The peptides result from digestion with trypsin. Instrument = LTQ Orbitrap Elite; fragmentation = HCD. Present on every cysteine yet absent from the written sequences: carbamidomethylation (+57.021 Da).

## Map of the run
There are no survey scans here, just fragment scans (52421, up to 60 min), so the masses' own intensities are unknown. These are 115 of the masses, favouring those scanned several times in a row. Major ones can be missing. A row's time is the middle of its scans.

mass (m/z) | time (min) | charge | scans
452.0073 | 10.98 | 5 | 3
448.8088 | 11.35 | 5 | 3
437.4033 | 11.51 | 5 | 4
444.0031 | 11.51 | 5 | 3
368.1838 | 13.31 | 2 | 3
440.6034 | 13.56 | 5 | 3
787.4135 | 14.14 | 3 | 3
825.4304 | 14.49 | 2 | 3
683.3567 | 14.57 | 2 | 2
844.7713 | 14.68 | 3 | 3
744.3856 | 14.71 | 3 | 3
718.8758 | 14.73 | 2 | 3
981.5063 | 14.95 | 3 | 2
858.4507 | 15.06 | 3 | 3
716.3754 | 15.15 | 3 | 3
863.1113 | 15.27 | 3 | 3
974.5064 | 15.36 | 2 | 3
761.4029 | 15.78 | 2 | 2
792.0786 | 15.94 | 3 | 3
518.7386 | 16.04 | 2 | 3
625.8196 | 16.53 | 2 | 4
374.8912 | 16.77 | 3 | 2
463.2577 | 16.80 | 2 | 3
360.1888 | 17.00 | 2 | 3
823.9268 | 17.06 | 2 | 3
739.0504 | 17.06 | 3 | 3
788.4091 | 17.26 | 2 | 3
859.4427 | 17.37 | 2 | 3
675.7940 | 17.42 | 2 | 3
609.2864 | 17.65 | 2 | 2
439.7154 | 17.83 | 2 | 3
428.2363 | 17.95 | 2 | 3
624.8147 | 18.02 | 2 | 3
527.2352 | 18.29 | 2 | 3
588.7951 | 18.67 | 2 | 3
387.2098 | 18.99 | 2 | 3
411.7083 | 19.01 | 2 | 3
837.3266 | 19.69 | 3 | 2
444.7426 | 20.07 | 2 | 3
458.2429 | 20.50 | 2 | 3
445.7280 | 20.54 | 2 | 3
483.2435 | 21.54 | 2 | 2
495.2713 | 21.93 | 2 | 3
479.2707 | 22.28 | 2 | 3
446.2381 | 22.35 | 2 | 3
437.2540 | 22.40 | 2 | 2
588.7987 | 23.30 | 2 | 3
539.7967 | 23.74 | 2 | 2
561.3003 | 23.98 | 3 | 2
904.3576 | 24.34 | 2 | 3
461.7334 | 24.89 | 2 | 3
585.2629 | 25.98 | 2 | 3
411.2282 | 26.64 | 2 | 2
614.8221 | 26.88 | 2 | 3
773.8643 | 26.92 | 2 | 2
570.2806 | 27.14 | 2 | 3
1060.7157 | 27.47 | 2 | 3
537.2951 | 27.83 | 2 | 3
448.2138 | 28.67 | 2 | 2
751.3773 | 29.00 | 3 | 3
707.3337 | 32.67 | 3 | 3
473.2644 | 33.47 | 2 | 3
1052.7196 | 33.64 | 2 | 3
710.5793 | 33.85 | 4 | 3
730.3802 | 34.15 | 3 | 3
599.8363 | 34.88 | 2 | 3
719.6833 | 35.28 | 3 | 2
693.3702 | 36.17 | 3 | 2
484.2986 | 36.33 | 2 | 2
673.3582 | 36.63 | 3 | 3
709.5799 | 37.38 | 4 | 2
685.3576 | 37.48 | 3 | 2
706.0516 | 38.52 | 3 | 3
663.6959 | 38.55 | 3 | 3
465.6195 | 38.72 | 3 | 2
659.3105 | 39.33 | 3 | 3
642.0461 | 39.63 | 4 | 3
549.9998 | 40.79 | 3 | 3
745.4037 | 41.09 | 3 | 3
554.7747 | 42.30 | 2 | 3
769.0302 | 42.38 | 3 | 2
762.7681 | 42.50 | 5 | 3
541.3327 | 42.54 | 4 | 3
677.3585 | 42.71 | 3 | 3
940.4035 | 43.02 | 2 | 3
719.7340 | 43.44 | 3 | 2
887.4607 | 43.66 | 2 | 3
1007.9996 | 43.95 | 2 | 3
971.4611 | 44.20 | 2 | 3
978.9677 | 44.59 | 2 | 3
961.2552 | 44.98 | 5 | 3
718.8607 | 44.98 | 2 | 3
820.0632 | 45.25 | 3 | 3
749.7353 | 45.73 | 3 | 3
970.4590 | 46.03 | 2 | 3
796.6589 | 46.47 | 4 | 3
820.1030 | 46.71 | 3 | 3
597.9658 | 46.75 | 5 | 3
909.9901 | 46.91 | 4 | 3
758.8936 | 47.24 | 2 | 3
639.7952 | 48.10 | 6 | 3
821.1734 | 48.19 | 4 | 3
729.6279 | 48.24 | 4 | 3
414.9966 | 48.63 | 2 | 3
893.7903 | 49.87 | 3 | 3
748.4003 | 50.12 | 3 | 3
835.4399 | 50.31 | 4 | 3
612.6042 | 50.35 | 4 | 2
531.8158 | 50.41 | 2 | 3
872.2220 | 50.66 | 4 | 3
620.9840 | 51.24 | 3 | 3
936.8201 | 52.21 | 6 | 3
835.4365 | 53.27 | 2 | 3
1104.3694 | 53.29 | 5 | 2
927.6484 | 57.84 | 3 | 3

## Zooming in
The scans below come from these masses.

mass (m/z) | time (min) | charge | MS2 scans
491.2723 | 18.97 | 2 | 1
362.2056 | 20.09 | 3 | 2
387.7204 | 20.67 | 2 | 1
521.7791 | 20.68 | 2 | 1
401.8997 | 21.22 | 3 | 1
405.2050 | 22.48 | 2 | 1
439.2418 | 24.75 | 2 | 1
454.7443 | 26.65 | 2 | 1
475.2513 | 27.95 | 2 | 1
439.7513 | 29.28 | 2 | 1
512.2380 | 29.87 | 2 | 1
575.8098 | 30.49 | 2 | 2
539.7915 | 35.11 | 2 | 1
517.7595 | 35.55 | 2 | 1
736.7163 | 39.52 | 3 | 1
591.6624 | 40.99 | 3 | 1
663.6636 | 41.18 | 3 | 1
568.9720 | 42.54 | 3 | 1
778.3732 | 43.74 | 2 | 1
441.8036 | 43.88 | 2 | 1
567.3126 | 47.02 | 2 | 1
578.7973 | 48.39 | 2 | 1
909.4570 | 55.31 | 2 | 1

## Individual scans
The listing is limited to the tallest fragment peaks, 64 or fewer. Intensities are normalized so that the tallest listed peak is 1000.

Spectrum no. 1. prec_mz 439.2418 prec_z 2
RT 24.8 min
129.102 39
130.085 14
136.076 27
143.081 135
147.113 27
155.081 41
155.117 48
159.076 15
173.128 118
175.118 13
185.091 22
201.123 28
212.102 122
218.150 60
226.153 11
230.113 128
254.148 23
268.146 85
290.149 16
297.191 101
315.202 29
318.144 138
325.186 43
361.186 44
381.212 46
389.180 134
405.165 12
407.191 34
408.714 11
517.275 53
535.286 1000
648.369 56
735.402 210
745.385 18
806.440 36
Fragment matches: [(147.113, "y1"), (218.150, "y2"), (381.212, "y3"), (535.286, "y5"), (268.146, "y5++"), (648.369, "y6"), (735.402, "y7"), (806.440, "y8"), (143.081, "b2"), (230.113, "b3"), (129.102, "y1-H2O"), (130.085, "y1-NH3"), (201.123, "y2-NH3"), (212.102, "b3-H2O"), (325.186, "b4-H2O"), (155.081, "int PG"), (159.076, "int AS"), (318.144, "int PGY"), (389.180, "int PGYA"), (136.076, "imm Y")]
Suggested sequence: AASIPGYAK
P(correct): 99%
Also possible: none

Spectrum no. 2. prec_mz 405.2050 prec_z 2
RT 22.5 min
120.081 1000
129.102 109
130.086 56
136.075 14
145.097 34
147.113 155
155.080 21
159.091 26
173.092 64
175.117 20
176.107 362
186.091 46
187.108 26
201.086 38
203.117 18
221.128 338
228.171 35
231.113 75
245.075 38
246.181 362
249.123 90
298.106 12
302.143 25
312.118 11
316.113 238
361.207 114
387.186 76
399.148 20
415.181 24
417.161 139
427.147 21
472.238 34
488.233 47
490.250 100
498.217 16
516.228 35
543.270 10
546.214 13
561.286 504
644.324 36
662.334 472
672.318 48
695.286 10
Fragment matches: [(147.113, "y1"), (246.181, "y2"), (361.207, "y3"), (490.250, "y4"), (561.286, "y5"), (662.334, "y6"), (249.123, "b2"), (129.102, "y1-H2O"), (130.086, "y1-NH3"), (228.171, "y2-H2O"), (472.238, "y4-H2O"), (644.324, "y6-H2O"), (231.113, "b2-H2O"), (546.214, "b5-H2O"), (221.128, "a2"), (145.097, "int TA-CO"), (155.080, "int TA-H2O"), (173.092, "int TA"), (201.086, "int AE"), (245.075, "int ED"), (316.113, "int AED"), (415.181, "int AEDV"), (417.161, "int TAED"), (120.081, "imm F")]
Suggested sequence: FTAEDVK
P(correct): 99%
Also possible: none

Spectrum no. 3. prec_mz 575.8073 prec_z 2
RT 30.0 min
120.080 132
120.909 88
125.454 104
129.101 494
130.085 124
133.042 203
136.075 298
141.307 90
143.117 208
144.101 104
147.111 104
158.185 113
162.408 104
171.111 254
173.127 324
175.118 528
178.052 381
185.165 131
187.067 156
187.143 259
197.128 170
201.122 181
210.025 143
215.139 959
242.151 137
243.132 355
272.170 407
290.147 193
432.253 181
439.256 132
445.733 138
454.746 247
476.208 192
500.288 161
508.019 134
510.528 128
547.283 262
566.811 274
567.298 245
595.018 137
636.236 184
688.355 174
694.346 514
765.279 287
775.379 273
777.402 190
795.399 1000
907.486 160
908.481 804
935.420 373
Fragment matches: [(175.118, "y1"), (432.253, "y3"), (547.283, "y4"), (694.346, "y5"), (795.399, "y6"), (908.481, "y7"), (454.746, "y7++"), (243.132, "b2"), (445.733, "y7-H2O++"), (439.256, "b4-H2O"), (215.139, "a2"), (566.811, "parent-H2O++"), (567.298, "parent-NH3++"), (120.080, "imm F")]
Suggested sequence: EILTFDEKR
P(correct): 95%
Also possible: none

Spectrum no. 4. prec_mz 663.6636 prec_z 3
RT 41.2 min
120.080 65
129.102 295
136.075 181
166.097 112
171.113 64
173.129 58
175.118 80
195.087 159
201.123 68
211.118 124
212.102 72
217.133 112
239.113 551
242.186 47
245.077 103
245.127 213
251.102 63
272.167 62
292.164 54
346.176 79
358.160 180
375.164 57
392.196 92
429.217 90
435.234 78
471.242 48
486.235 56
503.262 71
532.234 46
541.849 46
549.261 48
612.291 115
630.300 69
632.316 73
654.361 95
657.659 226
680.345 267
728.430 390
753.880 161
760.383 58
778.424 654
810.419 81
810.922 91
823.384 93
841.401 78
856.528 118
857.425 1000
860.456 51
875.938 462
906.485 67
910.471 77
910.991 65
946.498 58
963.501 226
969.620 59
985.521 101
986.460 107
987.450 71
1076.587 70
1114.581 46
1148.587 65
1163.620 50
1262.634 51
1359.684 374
Fragment matches: [(175.118, "y1"), (632.316, "y4"), (760.383, "y5"), (857.425, "y6"), (429.217, "y6++"), (985.521, "y7"), (1148.587, "y8"), (1262.634, "y9"), (1359.684, "y10"), (680.345, "y10++"), (753.880, "y11++"), (875.938, "y13++"), (239.113, "b2"), (630.300, "b5"), (841.401, "b7"), (612.291, "b5-H2O"), (823.384, "b7-H2O"), (986.460, "b8-H2O"), (211.118, "a2"), (657.659, "parent-H2O+++"), (212.102, "int PN"), (217.133, "int PF-CO"), (245.127, "int PF"), (292.164, "int YK"), (346.176, "int TPF"), (375.164, "int PNY"), (392.196, "int PFF"), (503.262, "int PNYK"), (120.080, "imm F"), (136.075, "imm Y")]
Suggested sequence: HTPFFPNYKPQFYFR
P(correct): 99%
Also possible: none

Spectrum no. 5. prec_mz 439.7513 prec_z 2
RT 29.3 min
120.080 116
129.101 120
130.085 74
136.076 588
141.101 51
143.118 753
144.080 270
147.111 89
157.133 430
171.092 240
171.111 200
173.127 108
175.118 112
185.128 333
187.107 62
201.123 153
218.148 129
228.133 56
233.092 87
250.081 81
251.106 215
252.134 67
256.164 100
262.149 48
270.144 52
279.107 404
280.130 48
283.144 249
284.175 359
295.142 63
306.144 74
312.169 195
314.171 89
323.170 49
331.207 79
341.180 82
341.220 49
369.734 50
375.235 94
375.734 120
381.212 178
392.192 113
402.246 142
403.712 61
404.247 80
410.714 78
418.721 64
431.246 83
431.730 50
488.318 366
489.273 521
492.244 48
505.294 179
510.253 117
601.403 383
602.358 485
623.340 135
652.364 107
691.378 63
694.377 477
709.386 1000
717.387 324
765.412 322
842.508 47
Fragment matches: [(147.111, "y1"), (218.148, "y2"), (381.212, "y3"), (510.253, "y4"), (623.340, "y5"), (312.169, "y5++"), (694.377, "y6"), (765.412, "y7"), (185.128, "b2"), (256.164, "b3"), (129.101, "y1-H2O"), (130.085, "y1-NH3"), (201.123, "y2-NH3"), (492.244, "y4-H2O"), (157.133, "a2"), (431.246, "parent-NH3++"), (314.171, "int ALE"), (136.076, "imm Y")]
Suggested sequence: LAALEYAK
P(correct): 99%
Also possible: none

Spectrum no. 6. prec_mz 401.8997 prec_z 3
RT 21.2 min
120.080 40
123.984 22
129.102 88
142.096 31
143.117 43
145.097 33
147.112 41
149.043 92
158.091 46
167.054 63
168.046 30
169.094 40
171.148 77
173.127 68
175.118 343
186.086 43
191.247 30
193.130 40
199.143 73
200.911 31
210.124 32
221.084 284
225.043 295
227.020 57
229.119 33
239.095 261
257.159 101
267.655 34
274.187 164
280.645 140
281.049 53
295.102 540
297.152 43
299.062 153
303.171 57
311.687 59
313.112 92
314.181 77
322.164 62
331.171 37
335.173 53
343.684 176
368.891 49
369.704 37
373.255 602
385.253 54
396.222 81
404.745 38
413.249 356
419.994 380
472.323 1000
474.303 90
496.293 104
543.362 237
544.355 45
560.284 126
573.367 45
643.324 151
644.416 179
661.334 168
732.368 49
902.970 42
Fragment matches: [(175.118, "y1"), (274.187, "y2"), (373.255, "y3"), (472.323, "y4"), (543.362, "y5"), (396.222, "y7++"), (314.181, "b3"), (413.249, "b4"), (560.284, "b5"), (280.645, "b5++"), (661.334, "b6"), (331.171, "b6++"), (732.368, "b7"), (158.091, "y1-NH3"), (257.159, "y2-NH3"), (169.094, "b2-NH3"), (297.152, "b3-NH3"), (643.324, "b6-H2O"), (322.164, "b6-H2O++"), (385.253, "a4"), (171.148, "int VV-CO"), (186.086, "int GQ"), (199.143, "int VV")]
Suggested sequence: KGQVM[Oxidation]TAVVVR
P(correct): 99%
Also possible: none

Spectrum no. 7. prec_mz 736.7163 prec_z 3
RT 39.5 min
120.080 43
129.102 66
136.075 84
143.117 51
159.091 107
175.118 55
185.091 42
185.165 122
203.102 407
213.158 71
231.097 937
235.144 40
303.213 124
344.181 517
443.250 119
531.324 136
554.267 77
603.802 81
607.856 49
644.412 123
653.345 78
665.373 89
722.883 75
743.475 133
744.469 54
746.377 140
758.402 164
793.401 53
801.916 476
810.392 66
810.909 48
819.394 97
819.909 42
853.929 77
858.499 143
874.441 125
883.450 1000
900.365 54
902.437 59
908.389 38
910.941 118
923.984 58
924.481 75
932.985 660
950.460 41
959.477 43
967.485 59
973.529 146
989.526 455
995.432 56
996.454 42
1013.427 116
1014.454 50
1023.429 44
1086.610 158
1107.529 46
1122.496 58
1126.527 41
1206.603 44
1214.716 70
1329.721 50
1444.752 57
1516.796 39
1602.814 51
Fragment matches: [(303.213, "y2"), (531.324, "y4"), (644.412, "y5"), (743.475, "y6"), (858.499, "y7"), (973.529, "y8"), (1086.610, "y9"), (1214.716, "y10"), (607.856, "y10++"), (1329.721, "y11"), (665.373, "y11++"), (1444.752, "y12"), (722.883, "y12++"), (758.402, "y13++"), (1602.814, "y14"), (801.916, "y14++"), (883.450, "y15++"), (932.985, "y16++"), (989.526, "y17++"), (231.097, "b2"), (344.181, "b3"), (443.250, "b4"), (129.102, "y1-H2O"), (793.401, "y14-NH3++"), (874.441, "y15-H2O++"), (923.984, "y16-H2O++"), (924.481, "y16-NH3++"), (746.377, "b7-H2O"), (203.102, "a2"), (185.165, "int IV-CO"), (213.158, "int IV"), (136.075, "imm Y")]
Suggested sequence: TEIVYSADDKLDDVILDRK
P(correct): 99%
Also possible: none

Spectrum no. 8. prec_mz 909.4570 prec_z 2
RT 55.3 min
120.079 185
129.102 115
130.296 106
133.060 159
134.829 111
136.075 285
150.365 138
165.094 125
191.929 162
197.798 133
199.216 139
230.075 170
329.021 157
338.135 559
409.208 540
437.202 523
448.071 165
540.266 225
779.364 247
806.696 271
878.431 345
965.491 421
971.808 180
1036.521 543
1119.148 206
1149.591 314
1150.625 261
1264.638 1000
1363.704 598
Fragment matches: [(965.491, "y9"), (1036.521, "y10"), (1149.591, "y11"), (1264.638, "y12"), (1363.704, "y13"), (129.102, "y1-H2O"), (338.135, "b3-H2O"), (437.202, "b4-H2O"), (540.266, "int PEVVD"), (120.079, "imm F")]
Suggested sequence: EPEVVDLANFLNAMGAK
P(correct): 90%
Also possible: none

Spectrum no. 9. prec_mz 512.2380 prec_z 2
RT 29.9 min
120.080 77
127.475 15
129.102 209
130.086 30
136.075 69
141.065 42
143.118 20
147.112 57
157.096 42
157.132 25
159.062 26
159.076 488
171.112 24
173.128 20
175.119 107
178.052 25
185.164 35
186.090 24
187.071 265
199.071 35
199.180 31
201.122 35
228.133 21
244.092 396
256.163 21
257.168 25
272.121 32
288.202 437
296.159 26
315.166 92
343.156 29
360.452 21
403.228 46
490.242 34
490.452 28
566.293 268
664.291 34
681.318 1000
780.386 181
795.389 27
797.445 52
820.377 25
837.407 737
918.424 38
Fragment matches: [(175.119, "y1"), (288.202, "y2"), (403.228, "y3"), (566.293, "y4"), (681.318, "y5"), (780.386, "y6"), (837.407, "y7"), (187.071, "b2"), (244.092, "b3"), (343.156, "b4"), (664.291, "y5-NH3"), (820.377, "y7-NH3"), (159.076, "a2"), (315.166, "a4"), (129.102, "int GV-CO"), (157.096, "int GV"), (228.133, "int AGV"), (272.121, "int GVD"), (136.075, "imm Y")]
Suggested sequence: DAGVDYDLR
P(correct): 99%
Also possible: none

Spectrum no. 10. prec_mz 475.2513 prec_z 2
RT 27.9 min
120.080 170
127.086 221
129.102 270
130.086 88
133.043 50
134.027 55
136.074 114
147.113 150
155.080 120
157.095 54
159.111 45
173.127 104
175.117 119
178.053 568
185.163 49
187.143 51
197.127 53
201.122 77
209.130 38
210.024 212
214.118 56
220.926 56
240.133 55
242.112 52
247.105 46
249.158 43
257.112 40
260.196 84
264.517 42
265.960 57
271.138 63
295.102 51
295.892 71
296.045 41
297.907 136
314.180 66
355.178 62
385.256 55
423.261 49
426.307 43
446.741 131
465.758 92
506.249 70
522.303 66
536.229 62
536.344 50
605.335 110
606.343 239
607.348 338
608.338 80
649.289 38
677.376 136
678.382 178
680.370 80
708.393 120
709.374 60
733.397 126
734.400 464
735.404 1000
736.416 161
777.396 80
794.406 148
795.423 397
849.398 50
Fragment matches: [(147.113, "y1"), (260.196, "y2"), (423.261, "y3"), (536.344, "y4"), (708.393, "y6"), (795.423, "y7"), (446.741, "y8++"), (155.080, "b2"), (242.112, "b3"), (129.102, "y1-H2O"), (130.086, "y1-NH3"), (127.086, "a2"), (214.118, "a3"), (136.074, "imm Y")]
Suggested sequence: GPSGDLYIK
P(correct): 99%
Also possible: none

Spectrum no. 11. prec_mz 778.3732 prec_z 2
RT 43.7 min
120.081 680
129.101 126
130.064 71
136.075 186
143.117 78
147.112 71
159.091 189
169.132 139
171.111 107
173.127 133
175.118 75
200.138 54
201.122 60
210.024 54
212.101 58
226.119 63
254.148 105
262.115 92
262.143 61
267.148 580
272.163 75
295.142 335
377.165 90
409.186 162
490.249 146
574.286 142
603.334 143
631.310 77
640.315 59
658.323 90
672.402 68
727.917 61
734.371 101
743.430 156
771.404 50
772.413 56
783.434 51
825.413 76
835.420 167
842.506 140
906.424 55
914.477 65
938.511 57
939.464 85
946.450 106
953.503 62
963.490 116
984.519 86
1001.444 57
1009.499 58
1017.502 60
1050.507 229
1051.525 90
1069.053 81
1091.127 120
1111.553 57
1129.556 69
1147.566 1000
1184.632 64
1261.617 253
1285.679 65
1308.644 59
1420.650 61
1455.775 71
Fragment matches: [(147.112, "y1"), (262.143, "y2"), (377.165, "y3"), (490.249, "y4"), (603.334, "y5"), (734.371, "y6"), (835.420, "y7"), (963.490, "y8"), (1050.507, "y9"), (1147.566, "y10"), (574.286, "y10++"), (1261.617, "y11"), (631.310, "y11++"), (295.142, "b2"), (409.186, "b3"), (129.101, "y1-H2O"), (946.450, "y8-NH3"), (1129.556, "y10-H2O"), (267.148, "a2"), (212.101, "int NP"), (658.323, "int PSQTML"), (120.081, "imm F")]
Suggested sequence: FFNPSQTMLLDDK
P(correct): 99%
Also possible: none

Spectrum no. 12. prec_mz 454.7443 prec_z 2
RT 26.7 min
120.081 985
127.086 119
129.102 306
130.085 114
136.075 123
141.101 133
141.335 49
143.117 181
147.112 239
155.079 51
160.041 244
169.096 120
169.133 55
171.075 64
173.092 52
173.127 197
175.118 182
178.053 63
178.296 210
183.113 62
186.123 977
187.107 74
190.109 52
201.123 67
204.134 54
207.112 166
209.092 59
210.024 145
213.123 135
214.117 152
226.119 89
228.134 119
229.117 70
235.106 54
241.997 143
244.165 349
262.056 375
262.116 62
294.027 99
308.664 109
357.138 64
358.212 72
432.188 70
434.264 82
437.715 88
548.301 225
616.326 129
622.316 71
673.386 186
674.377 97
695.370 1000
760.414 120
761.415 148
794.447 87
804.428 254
Fragment matches: [(147.112, "y1"), (434.264, "y4"), (548.301, "y5"), (695.370, "y6"), (794.447, "y7"), (214.117, "b2"), (129.102, "y1-H2O"), (130.085, "y1-NH3"), (186.123, "a2"), (169.096, "int SV-H2O"), (187.107, "int SV"), (262.116, "int FN"), (120.081, "imm F")]
Suggested sequence: NVFNTSVK
P(correct): 98%
Also possible: none

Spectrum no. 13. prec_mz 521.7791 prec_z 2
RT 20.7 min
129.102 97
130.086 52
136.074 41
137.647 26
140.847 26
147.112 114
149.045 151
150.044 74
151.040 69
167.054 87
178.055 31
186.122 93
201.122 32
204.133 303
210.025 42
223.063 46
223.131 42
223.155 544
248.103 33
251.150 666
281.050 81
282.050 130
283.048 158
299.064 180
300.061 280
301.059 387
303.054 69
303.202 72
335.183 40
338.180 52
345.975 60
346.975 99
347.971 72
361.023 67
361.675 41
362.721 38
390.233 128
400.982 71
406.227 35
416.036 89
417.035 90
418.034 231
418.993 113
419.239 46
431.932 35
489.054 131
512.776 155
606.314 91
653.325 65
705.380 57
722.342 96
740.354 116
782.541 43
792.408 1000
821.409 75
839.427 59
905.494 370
Fragment matches: [(147.112, "y1"), (204.133, "y2"), (303.202, "y3"), (390.233, "y4"), (606.314, "y6"), (705.380, "y7"), (792.408, "y8"), (905.494, "y9"), (251.150, "b2"), (338.180, "b3"), (653.325, "b6"), (740.354, "b7"), (839.427, "b8"), (129.102, "y1-H2O"), (130.086, "y1-NH3"), (186.122, "y2-H2O"), (419.239, "b4-H2O"), (722.342, "b7-H2O"), (361.675, "b7-H2O++"), (821.409, "b8-H2O"), (223.155, "a2"), (512.776, "parent-H2O++"), (201.122, "int LS")]
Suggested sequence: HLSVSESVGK
P(correct): 99%
Also possible: none

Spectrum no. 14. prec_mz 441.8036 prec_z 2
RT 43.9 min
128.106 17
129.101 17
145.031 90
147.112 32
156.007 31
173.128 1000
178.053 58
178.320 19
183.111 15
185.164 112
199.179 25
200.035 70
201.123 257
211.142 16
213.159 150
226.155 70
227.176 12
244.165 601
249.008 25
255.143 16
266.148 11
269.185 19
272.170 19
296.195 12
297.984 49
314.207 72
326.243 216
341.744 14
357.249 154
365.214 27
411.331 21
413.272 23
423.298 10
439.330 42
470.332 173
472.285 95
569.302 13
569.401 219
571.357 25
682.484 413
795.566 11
Fragment matches: [(147.112, "y1"), (244.165, "y2"), (357.249, "y3"), (470.332, "y4"), (569.401, "y5"), (682.484, "y6"), (341.744, "y6++"), (795.566, "y7"), (201.123, "b2"), (314.207, "b3"), (413.272, "b4"), (129.101, "y1-H2O"), (226.155, "y2-H2O"), (183.111, "b2-H2O"), (296.195, "b3-H2O"), (173.128, "a2"), (185.164, "int LV-CO"), (199.179, "int LL-CO"), (211.142, "int LP"), (213.159, "int LV"), (227.176, "int LL"), (326.243, "int LLV"), (423.298, "int VILP"), (439.330, "int LLVI")]
Suggested sequence: SLLVILPK
P(correct): 99%
Also possible: none

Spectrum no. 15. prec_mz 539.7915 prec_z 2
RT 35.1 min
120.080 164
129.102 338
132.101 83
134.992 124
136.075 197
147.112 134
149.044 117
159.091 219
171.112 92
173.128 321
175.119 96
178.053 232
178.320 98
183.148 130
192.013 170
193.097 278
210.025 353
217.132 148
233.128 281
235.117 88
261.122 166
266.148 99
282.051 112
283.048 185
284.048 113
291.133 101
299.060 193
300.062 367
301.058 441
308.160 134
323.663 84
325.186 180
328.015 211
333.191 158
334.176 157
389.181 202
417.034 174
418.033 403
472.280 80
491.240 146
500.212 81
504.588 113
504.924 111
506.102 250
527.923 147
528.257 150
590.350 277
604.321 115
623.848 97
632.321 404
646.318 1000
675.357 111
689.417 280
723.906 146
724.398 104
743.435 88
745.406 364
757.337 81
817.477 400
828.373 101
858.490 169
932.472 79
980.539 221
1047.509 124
Fragment matches: [(147.112, "y1"), (632.321, "y6"), (745.406, "y7"), (858.490, "y8"), (334.176, "b3"), (932.472, "b9"), (129.102, "y1-H2O"), (193.097, "a2"), (136.075, "imm Y")]
Suggested sequence: GYLLAEDVAK
P(correct): 90%
Also possible: none

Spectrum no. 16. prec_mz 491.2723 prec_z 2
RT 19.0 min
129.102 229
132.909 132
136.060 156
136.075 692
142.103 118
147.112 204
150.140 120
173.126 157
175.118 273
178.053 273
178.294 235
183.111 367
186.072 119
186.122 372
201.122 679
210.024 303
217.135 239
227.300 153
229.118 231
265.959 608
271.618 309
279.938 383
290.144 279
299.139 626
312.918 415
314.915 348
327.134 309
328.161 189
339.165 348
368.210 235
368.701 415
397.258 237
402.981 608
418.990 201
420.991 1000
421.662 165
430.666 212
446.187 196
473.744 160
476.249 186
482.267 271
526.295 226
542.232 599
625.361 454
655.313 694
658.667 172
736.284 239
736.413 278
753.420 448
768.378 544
Fragment matches: [(147.112, "y1"), (397.258, "y3"), (526.295, "y4"), (625.361, "y5"), (753.420, "y6"), (229.118, "b2"), (129.102, "y1-H2O"), (368.210, "y6-H2O++"), (368.701, "y6-NH3++"), (339.165, "b3-H2O"), (201.122, "a2"), (482.267, "parent-H2O++")]
Suggested sequence: EVQVEHIK
P(correct): 75%
Also possible: none of these [25%]

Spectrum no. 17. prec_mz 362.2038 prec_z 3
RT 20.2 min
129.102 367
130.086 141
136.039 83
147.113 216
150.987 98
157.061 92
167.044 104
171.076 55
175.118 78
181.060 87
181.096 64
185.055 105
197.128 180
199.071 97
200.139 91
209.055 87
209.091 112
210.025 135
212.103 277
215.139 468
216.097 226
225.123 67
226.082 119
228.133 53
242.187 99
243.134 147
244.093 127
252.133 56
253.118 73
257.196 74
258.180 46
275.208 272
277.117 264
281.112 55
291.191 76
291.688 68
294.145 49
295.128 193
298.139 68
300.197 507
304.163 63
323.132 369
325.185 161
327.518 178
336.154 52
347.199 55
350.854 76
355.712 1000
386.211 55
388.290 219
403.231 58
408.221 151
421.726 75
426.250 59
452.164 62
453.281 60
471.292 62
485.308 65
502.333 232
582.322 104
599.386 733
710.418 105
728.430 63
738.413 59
Fragment matches: [(147.113, "y1"), (275.208, "y2"), (388.290, "y3"), (502.333, "y4"), (599.386, "y5"), (300.197, "y5++"), (728.430, "y6"), (244.093, "b2"), (129.102, "y1-H2O"), (130.086, "y1-NH3"), (257.196, "y2-H2O"), (258.180, "y2-NH3"), (485.308, "y4-NH3"), (710.418, "y6-H2O"), (355.712, "y6-H2O++"), (226.082, "b2-H2O"), (216.097, "a2"), (200.139, "int NI-CO"), (212.103, "int PN"), (215.139, "int EI-CO"), (225.123, "int EI-H2O"), (228.133, "int NI"), (242.187, "int IK"), (243.134, "int EI"), (325.185, "int PNI"), (453.281, "int PNIK")]
Suggested sequence: NEIEPNIKK
P(correct): 99%
Also possible: none

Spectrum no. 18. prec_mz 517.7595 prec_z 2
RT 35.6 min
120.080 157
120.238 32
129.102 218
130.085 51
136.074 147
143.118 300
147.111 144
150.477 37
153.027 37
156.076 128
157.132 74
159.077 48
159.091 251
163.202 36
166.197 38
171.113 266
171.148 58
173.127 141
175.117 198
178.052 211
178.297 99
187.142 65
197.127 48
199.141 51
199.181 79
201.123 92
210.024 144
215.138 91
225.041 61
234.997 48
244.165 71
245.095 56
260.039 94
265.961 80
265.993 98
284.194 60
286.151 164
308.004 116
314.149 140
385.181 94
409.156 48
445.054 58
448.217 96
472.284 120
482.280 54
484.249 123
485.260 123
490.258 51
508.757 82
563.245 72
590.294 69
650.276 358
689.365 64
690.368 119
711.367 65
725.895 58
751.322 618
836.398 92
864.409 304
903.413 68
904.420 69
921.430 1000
Fragment matches: [(147.111, "y1"), (448.217, "y3"), (563.245, "y4"), (650.276, "y5"), (751.322, "y6"), (864.409, "y7"), (921.430, "y8"), (171.113, "b2"), (284.194, "b3"), (129.102, "y1-H2O"), (130.085, "y1-NH3"), (903.413, "y8-H2O"), (143.118, "a2"), (508.757, "parent-H2O++"), (187.142, "int LT-CO"), (197.127, "int LT-H2O"), (215.138, "int LT"), (159.091, "imm W"), (904.420, "y8-H2O M+1")]
Suggested sequence: LGLTSDWDK
P(correct): 99%
Also possible: none

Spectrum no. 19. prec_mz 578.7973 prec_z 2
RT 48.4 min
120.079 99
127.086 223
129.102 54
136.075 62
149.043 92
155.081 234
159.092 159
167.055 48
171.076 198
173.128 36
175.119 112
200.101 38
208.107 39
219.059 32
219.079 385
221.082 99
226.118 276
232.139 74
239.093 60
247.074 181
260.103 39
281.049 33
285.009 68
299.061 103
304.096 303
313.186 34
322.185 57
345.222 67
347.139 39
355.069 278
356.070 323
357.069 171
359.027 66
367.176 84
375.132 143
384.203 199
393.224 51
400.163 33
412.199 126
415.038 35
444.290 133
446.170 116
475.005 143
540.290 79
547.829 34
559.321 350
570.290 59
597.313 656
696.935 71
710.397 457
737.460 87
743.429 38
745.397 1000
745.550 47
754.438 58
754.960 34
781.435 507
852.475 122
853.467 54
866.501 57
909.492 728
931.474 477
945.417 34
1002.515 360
Fragment matches: [(175.119, "y1"), (232.139, "y2"), (345.222, "y3"), (444.290, "y4"), (559.321, "y5"), (745.397, "y6"), (931.474, "y7"), (1002.515, "y8"), (155.081, "b2"), (226.118, "b3"), (412.199, "b4"), (208.107, "b3-H2O"), (127.086, "a2"), (384.203, "a4"), (570.290, "parent-NH3++"), (159.092, "imm W")]
Suggested sequence: GPAWWDVIGR
P(correct): 99%
Also possible: none

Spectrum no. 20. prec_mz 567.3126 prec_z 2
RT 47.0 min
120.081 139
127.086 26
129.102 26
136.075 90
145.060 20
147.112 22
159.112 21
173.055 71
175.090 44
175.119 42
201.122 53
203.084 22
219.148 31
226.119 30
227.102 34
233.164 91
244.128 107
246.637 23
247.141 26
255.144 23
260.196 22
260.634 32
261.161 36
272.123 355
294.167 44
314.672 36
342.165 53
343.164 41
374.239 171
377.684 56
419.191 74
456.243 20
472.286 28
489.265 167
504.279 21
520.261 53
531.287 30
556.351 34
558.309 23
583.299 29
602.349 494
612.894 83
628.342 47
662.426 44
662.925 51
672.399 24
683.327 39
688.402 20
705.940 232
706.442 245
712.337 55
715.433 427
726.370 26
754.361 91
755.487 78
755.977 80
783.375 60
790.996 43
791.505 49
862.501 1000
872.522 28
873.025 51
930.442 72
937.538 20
Fragment matches: [(147.112, "y1"), (260.196, "y2"), (374.239, "y4"), (489.265, "y5"), (602.349, "y6"), (715.433, "y7"), (862.501, "y8"), (173.055, "b2"), (272.123, "b3"), (419.191, "b4"), (129.102, "y1-H2O"), (472.286, "y9-H2O++"), (145.060, "a2"), (244.128, "a3"), (558.309, "parent-H2O++"), (219.148, "int VF-CO"), (233.164, "int FI-CO"), (247.141, "int VF"), (261.161, "int FI"), (120.081, "imm F")]
Suggested sequence: DGVFILDGGLK
P(correct): 99%
Also possible: none

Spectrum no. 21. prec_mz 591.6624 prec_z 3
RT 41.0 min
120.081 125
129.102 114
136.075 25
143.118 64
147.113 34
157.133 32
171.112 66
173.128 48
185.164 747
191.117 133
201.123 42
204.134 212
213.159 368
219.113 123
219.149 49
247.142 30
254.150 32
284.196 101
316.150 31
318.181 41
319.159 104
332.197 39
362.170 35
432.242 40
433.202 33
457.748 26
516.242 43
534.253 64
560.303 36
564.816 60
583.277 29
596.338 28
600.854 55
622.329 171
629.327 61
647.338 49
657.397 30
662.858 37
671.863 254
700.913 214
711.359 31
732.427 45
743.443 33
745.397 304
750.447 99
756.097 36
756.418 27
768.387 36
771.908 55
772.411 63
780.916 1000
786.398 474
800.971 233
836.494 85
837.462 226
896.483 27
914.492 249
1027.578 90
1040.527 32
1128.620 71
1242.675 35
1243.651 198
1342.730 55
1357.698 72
Fragment matches: [(147.113, "y1"), (204.134, "y2"), (319.159, "y3"), (432.242, "y4"), (560.303, "y5"), (786.398, "y7"), (914.492, "y8"), (457.748, "y8++"), (1027.578, "y9"), (1128.620, "y10"), (564.816, "y10++"), (1243.651, "y11"), (622.329, "y11++"), (1342.730, "y12"), (671.863, "y12++"), (745.397, "y13++"), (780.916, "y14++"), (837.462, "y15++"), (213.159, "b2"), (284.196, "b3"), (129.102, "y1-H2O"), (768.387, "y7-H2O"), (896.483, "y8-H2O"), (771.908, "y14-H2O++"), (662.858, "b12-NH3++"), (185.164, "a2"), (191.117, "int AF-CO"), (219.113, "int AF"), (219.149, "int FV-CO"), (247.142, "int FV"), (316.150, "int VDT"), (318.181, "int AFV"), (332.197, "int LAF"), (362.170, "int FVD"), (120.081, "imm F"), (772.411, "y14-H2O++ M+1")]
Suggested sequence: VLAFVDTIKPEQIDGK
P(correct): 99%
Also possible: none

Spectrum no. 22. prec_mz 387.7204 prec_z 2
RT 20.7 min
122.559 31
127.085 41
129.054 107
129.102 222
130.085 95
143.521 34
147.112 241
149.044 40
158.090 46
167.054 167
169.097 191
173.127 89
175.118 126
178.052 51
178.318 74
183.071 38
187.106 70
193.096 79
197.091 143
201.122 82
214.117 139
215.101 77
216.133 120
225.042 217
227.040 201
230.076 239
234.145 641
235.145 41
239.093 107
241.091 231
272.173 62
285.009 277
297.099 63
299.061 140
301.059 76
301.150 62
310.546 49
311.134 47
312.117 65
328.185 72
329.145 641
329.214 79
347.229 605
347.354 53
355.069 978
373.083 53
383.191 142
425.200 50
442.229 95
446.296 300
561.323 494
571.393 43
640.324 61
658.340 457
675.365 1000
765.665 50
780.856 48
Fragment matches: [(147.112, "y1"), (234.145, "y2"), (347.229, "y3"), (446.296, "y4"), (561.323, "y5"), (675.365, "y6"), (214.117, "b2"), (329.145, "b3"), (129.102, "y1-H2O"), (130.085, "y1-NH3"), (216.133, "y2-H2O"), (329.214, "y3-H2O"), (658.340, "y6-NH3"), (197.091, "b2-NH3"), (311.134, "b3-H2O"), (312.117, "b3-NH3"), (301.150, "a3"), (173.127, "int LS-CO"), (187.106, "int DV-CO"), (201.122, "int LS"), (215.101, "int DV"), (230.076, "int ND"), (328.185, "int DVL"), (442.229, "int NDVL"), (235.145, "y2 M+1")]
Suggested sequence: VNDVLSK
P(correct): 99%
Also possible: none

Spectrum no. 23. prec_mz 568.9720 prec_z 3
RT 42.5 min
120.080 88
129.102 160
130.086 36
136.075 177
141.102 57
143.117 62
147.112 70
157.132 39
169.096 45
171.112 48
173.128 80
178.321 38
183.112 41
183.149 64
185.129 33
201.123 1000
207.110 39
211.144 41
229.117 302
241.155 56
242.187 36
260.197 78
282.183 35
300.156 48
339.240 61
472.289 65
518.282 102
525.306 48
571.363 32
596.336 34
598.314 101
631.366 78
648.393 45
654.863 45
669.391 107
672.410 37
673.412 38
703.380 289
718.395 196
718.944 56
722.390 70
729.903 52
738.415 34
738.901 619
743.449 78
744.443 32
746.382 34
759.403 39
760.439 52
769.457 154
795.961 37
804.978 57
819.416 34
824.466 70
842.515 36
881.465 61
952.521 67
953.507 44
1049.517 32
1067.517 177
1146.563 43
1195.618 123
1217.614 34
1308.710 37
Fragment matches: [(147.112, "y1"), (260.197, "y2"), (518.282, "y4"), (631.366, "y5"), (718.395, "y6"), (881.465, "y7"), (1067.517, "y9"), (1195.618, "y10"), (598.314, "y10++"), (1308.710, "y11"), (654.863, "y11++"), (703.380, "y12++"), (738.901, "y13++"), (229.117, "b2"), (300.156, "b3"), (824.466, "b8"), (129.102, "y1-H2O"), (130.086, "y1-NH3"), (242.187, "y2-H2O"), (1049.517, "y9-H2O"), (729.903, "y13-H2O++"), (201.123, "a2"), (141.102, "int AP-CO"), (157.132, "int IA-CO"), (169.096, "int AP"), (183.149, "int PL-CO"), (185.129, "int IA"), (211.144, "int PL"), (282.183, "int IAP"), (339.240, "int PLK"), (525.306, "int PLKDA"), (136.075, "imm Y")]
Suggested sequence: DIAPLKDAYSIEELK
P(correct): 99%
Also possible: none

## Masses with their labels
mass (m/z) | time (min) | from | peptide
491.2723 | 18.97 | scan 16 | EVQVEHIK (uncertain)
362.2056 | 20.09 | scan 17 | NEIEPNIKK
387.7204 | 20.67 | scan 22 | VNDVLSK
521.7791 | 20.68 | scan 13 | HLSVSESVGK
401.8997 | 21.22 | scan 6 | KGQVM[Oxidation]TAVVVR
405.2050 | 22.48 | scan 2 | FTAEDVK
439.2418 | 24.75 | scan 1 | AASIPGYAK
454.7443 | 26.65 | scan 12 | NVFNTSVK
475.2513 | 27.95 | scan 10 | GPSGDLYIK
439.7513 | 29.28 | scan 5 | LAALEYAK
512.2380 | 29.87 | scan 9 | DAGVDYDLR
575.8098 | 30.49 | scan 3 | EILTFDEKR
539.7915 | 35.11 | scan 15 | GYLLAEDVAK
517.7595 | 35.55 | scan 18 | LGLTSDWDK
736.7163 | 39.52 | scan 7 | TEIVYSADDKLDDVILDRK
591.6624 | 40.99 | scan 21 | VLAFVDTIKPEQIDGK
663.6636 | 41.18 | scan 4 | HTPFFPNYKPQFYFR
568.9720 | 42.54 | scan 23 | DIAPLKDAYSIEELK
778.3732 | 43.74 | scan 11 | FFNPSQTMLLDDK
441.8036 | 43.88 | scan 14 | SLLVILPK
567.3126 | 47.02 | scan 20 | DGVFILDGGLK
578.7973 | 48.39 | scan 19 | GPAWWDVIGR
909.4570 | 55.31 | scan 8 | EPEVVDLANFLNAMGAK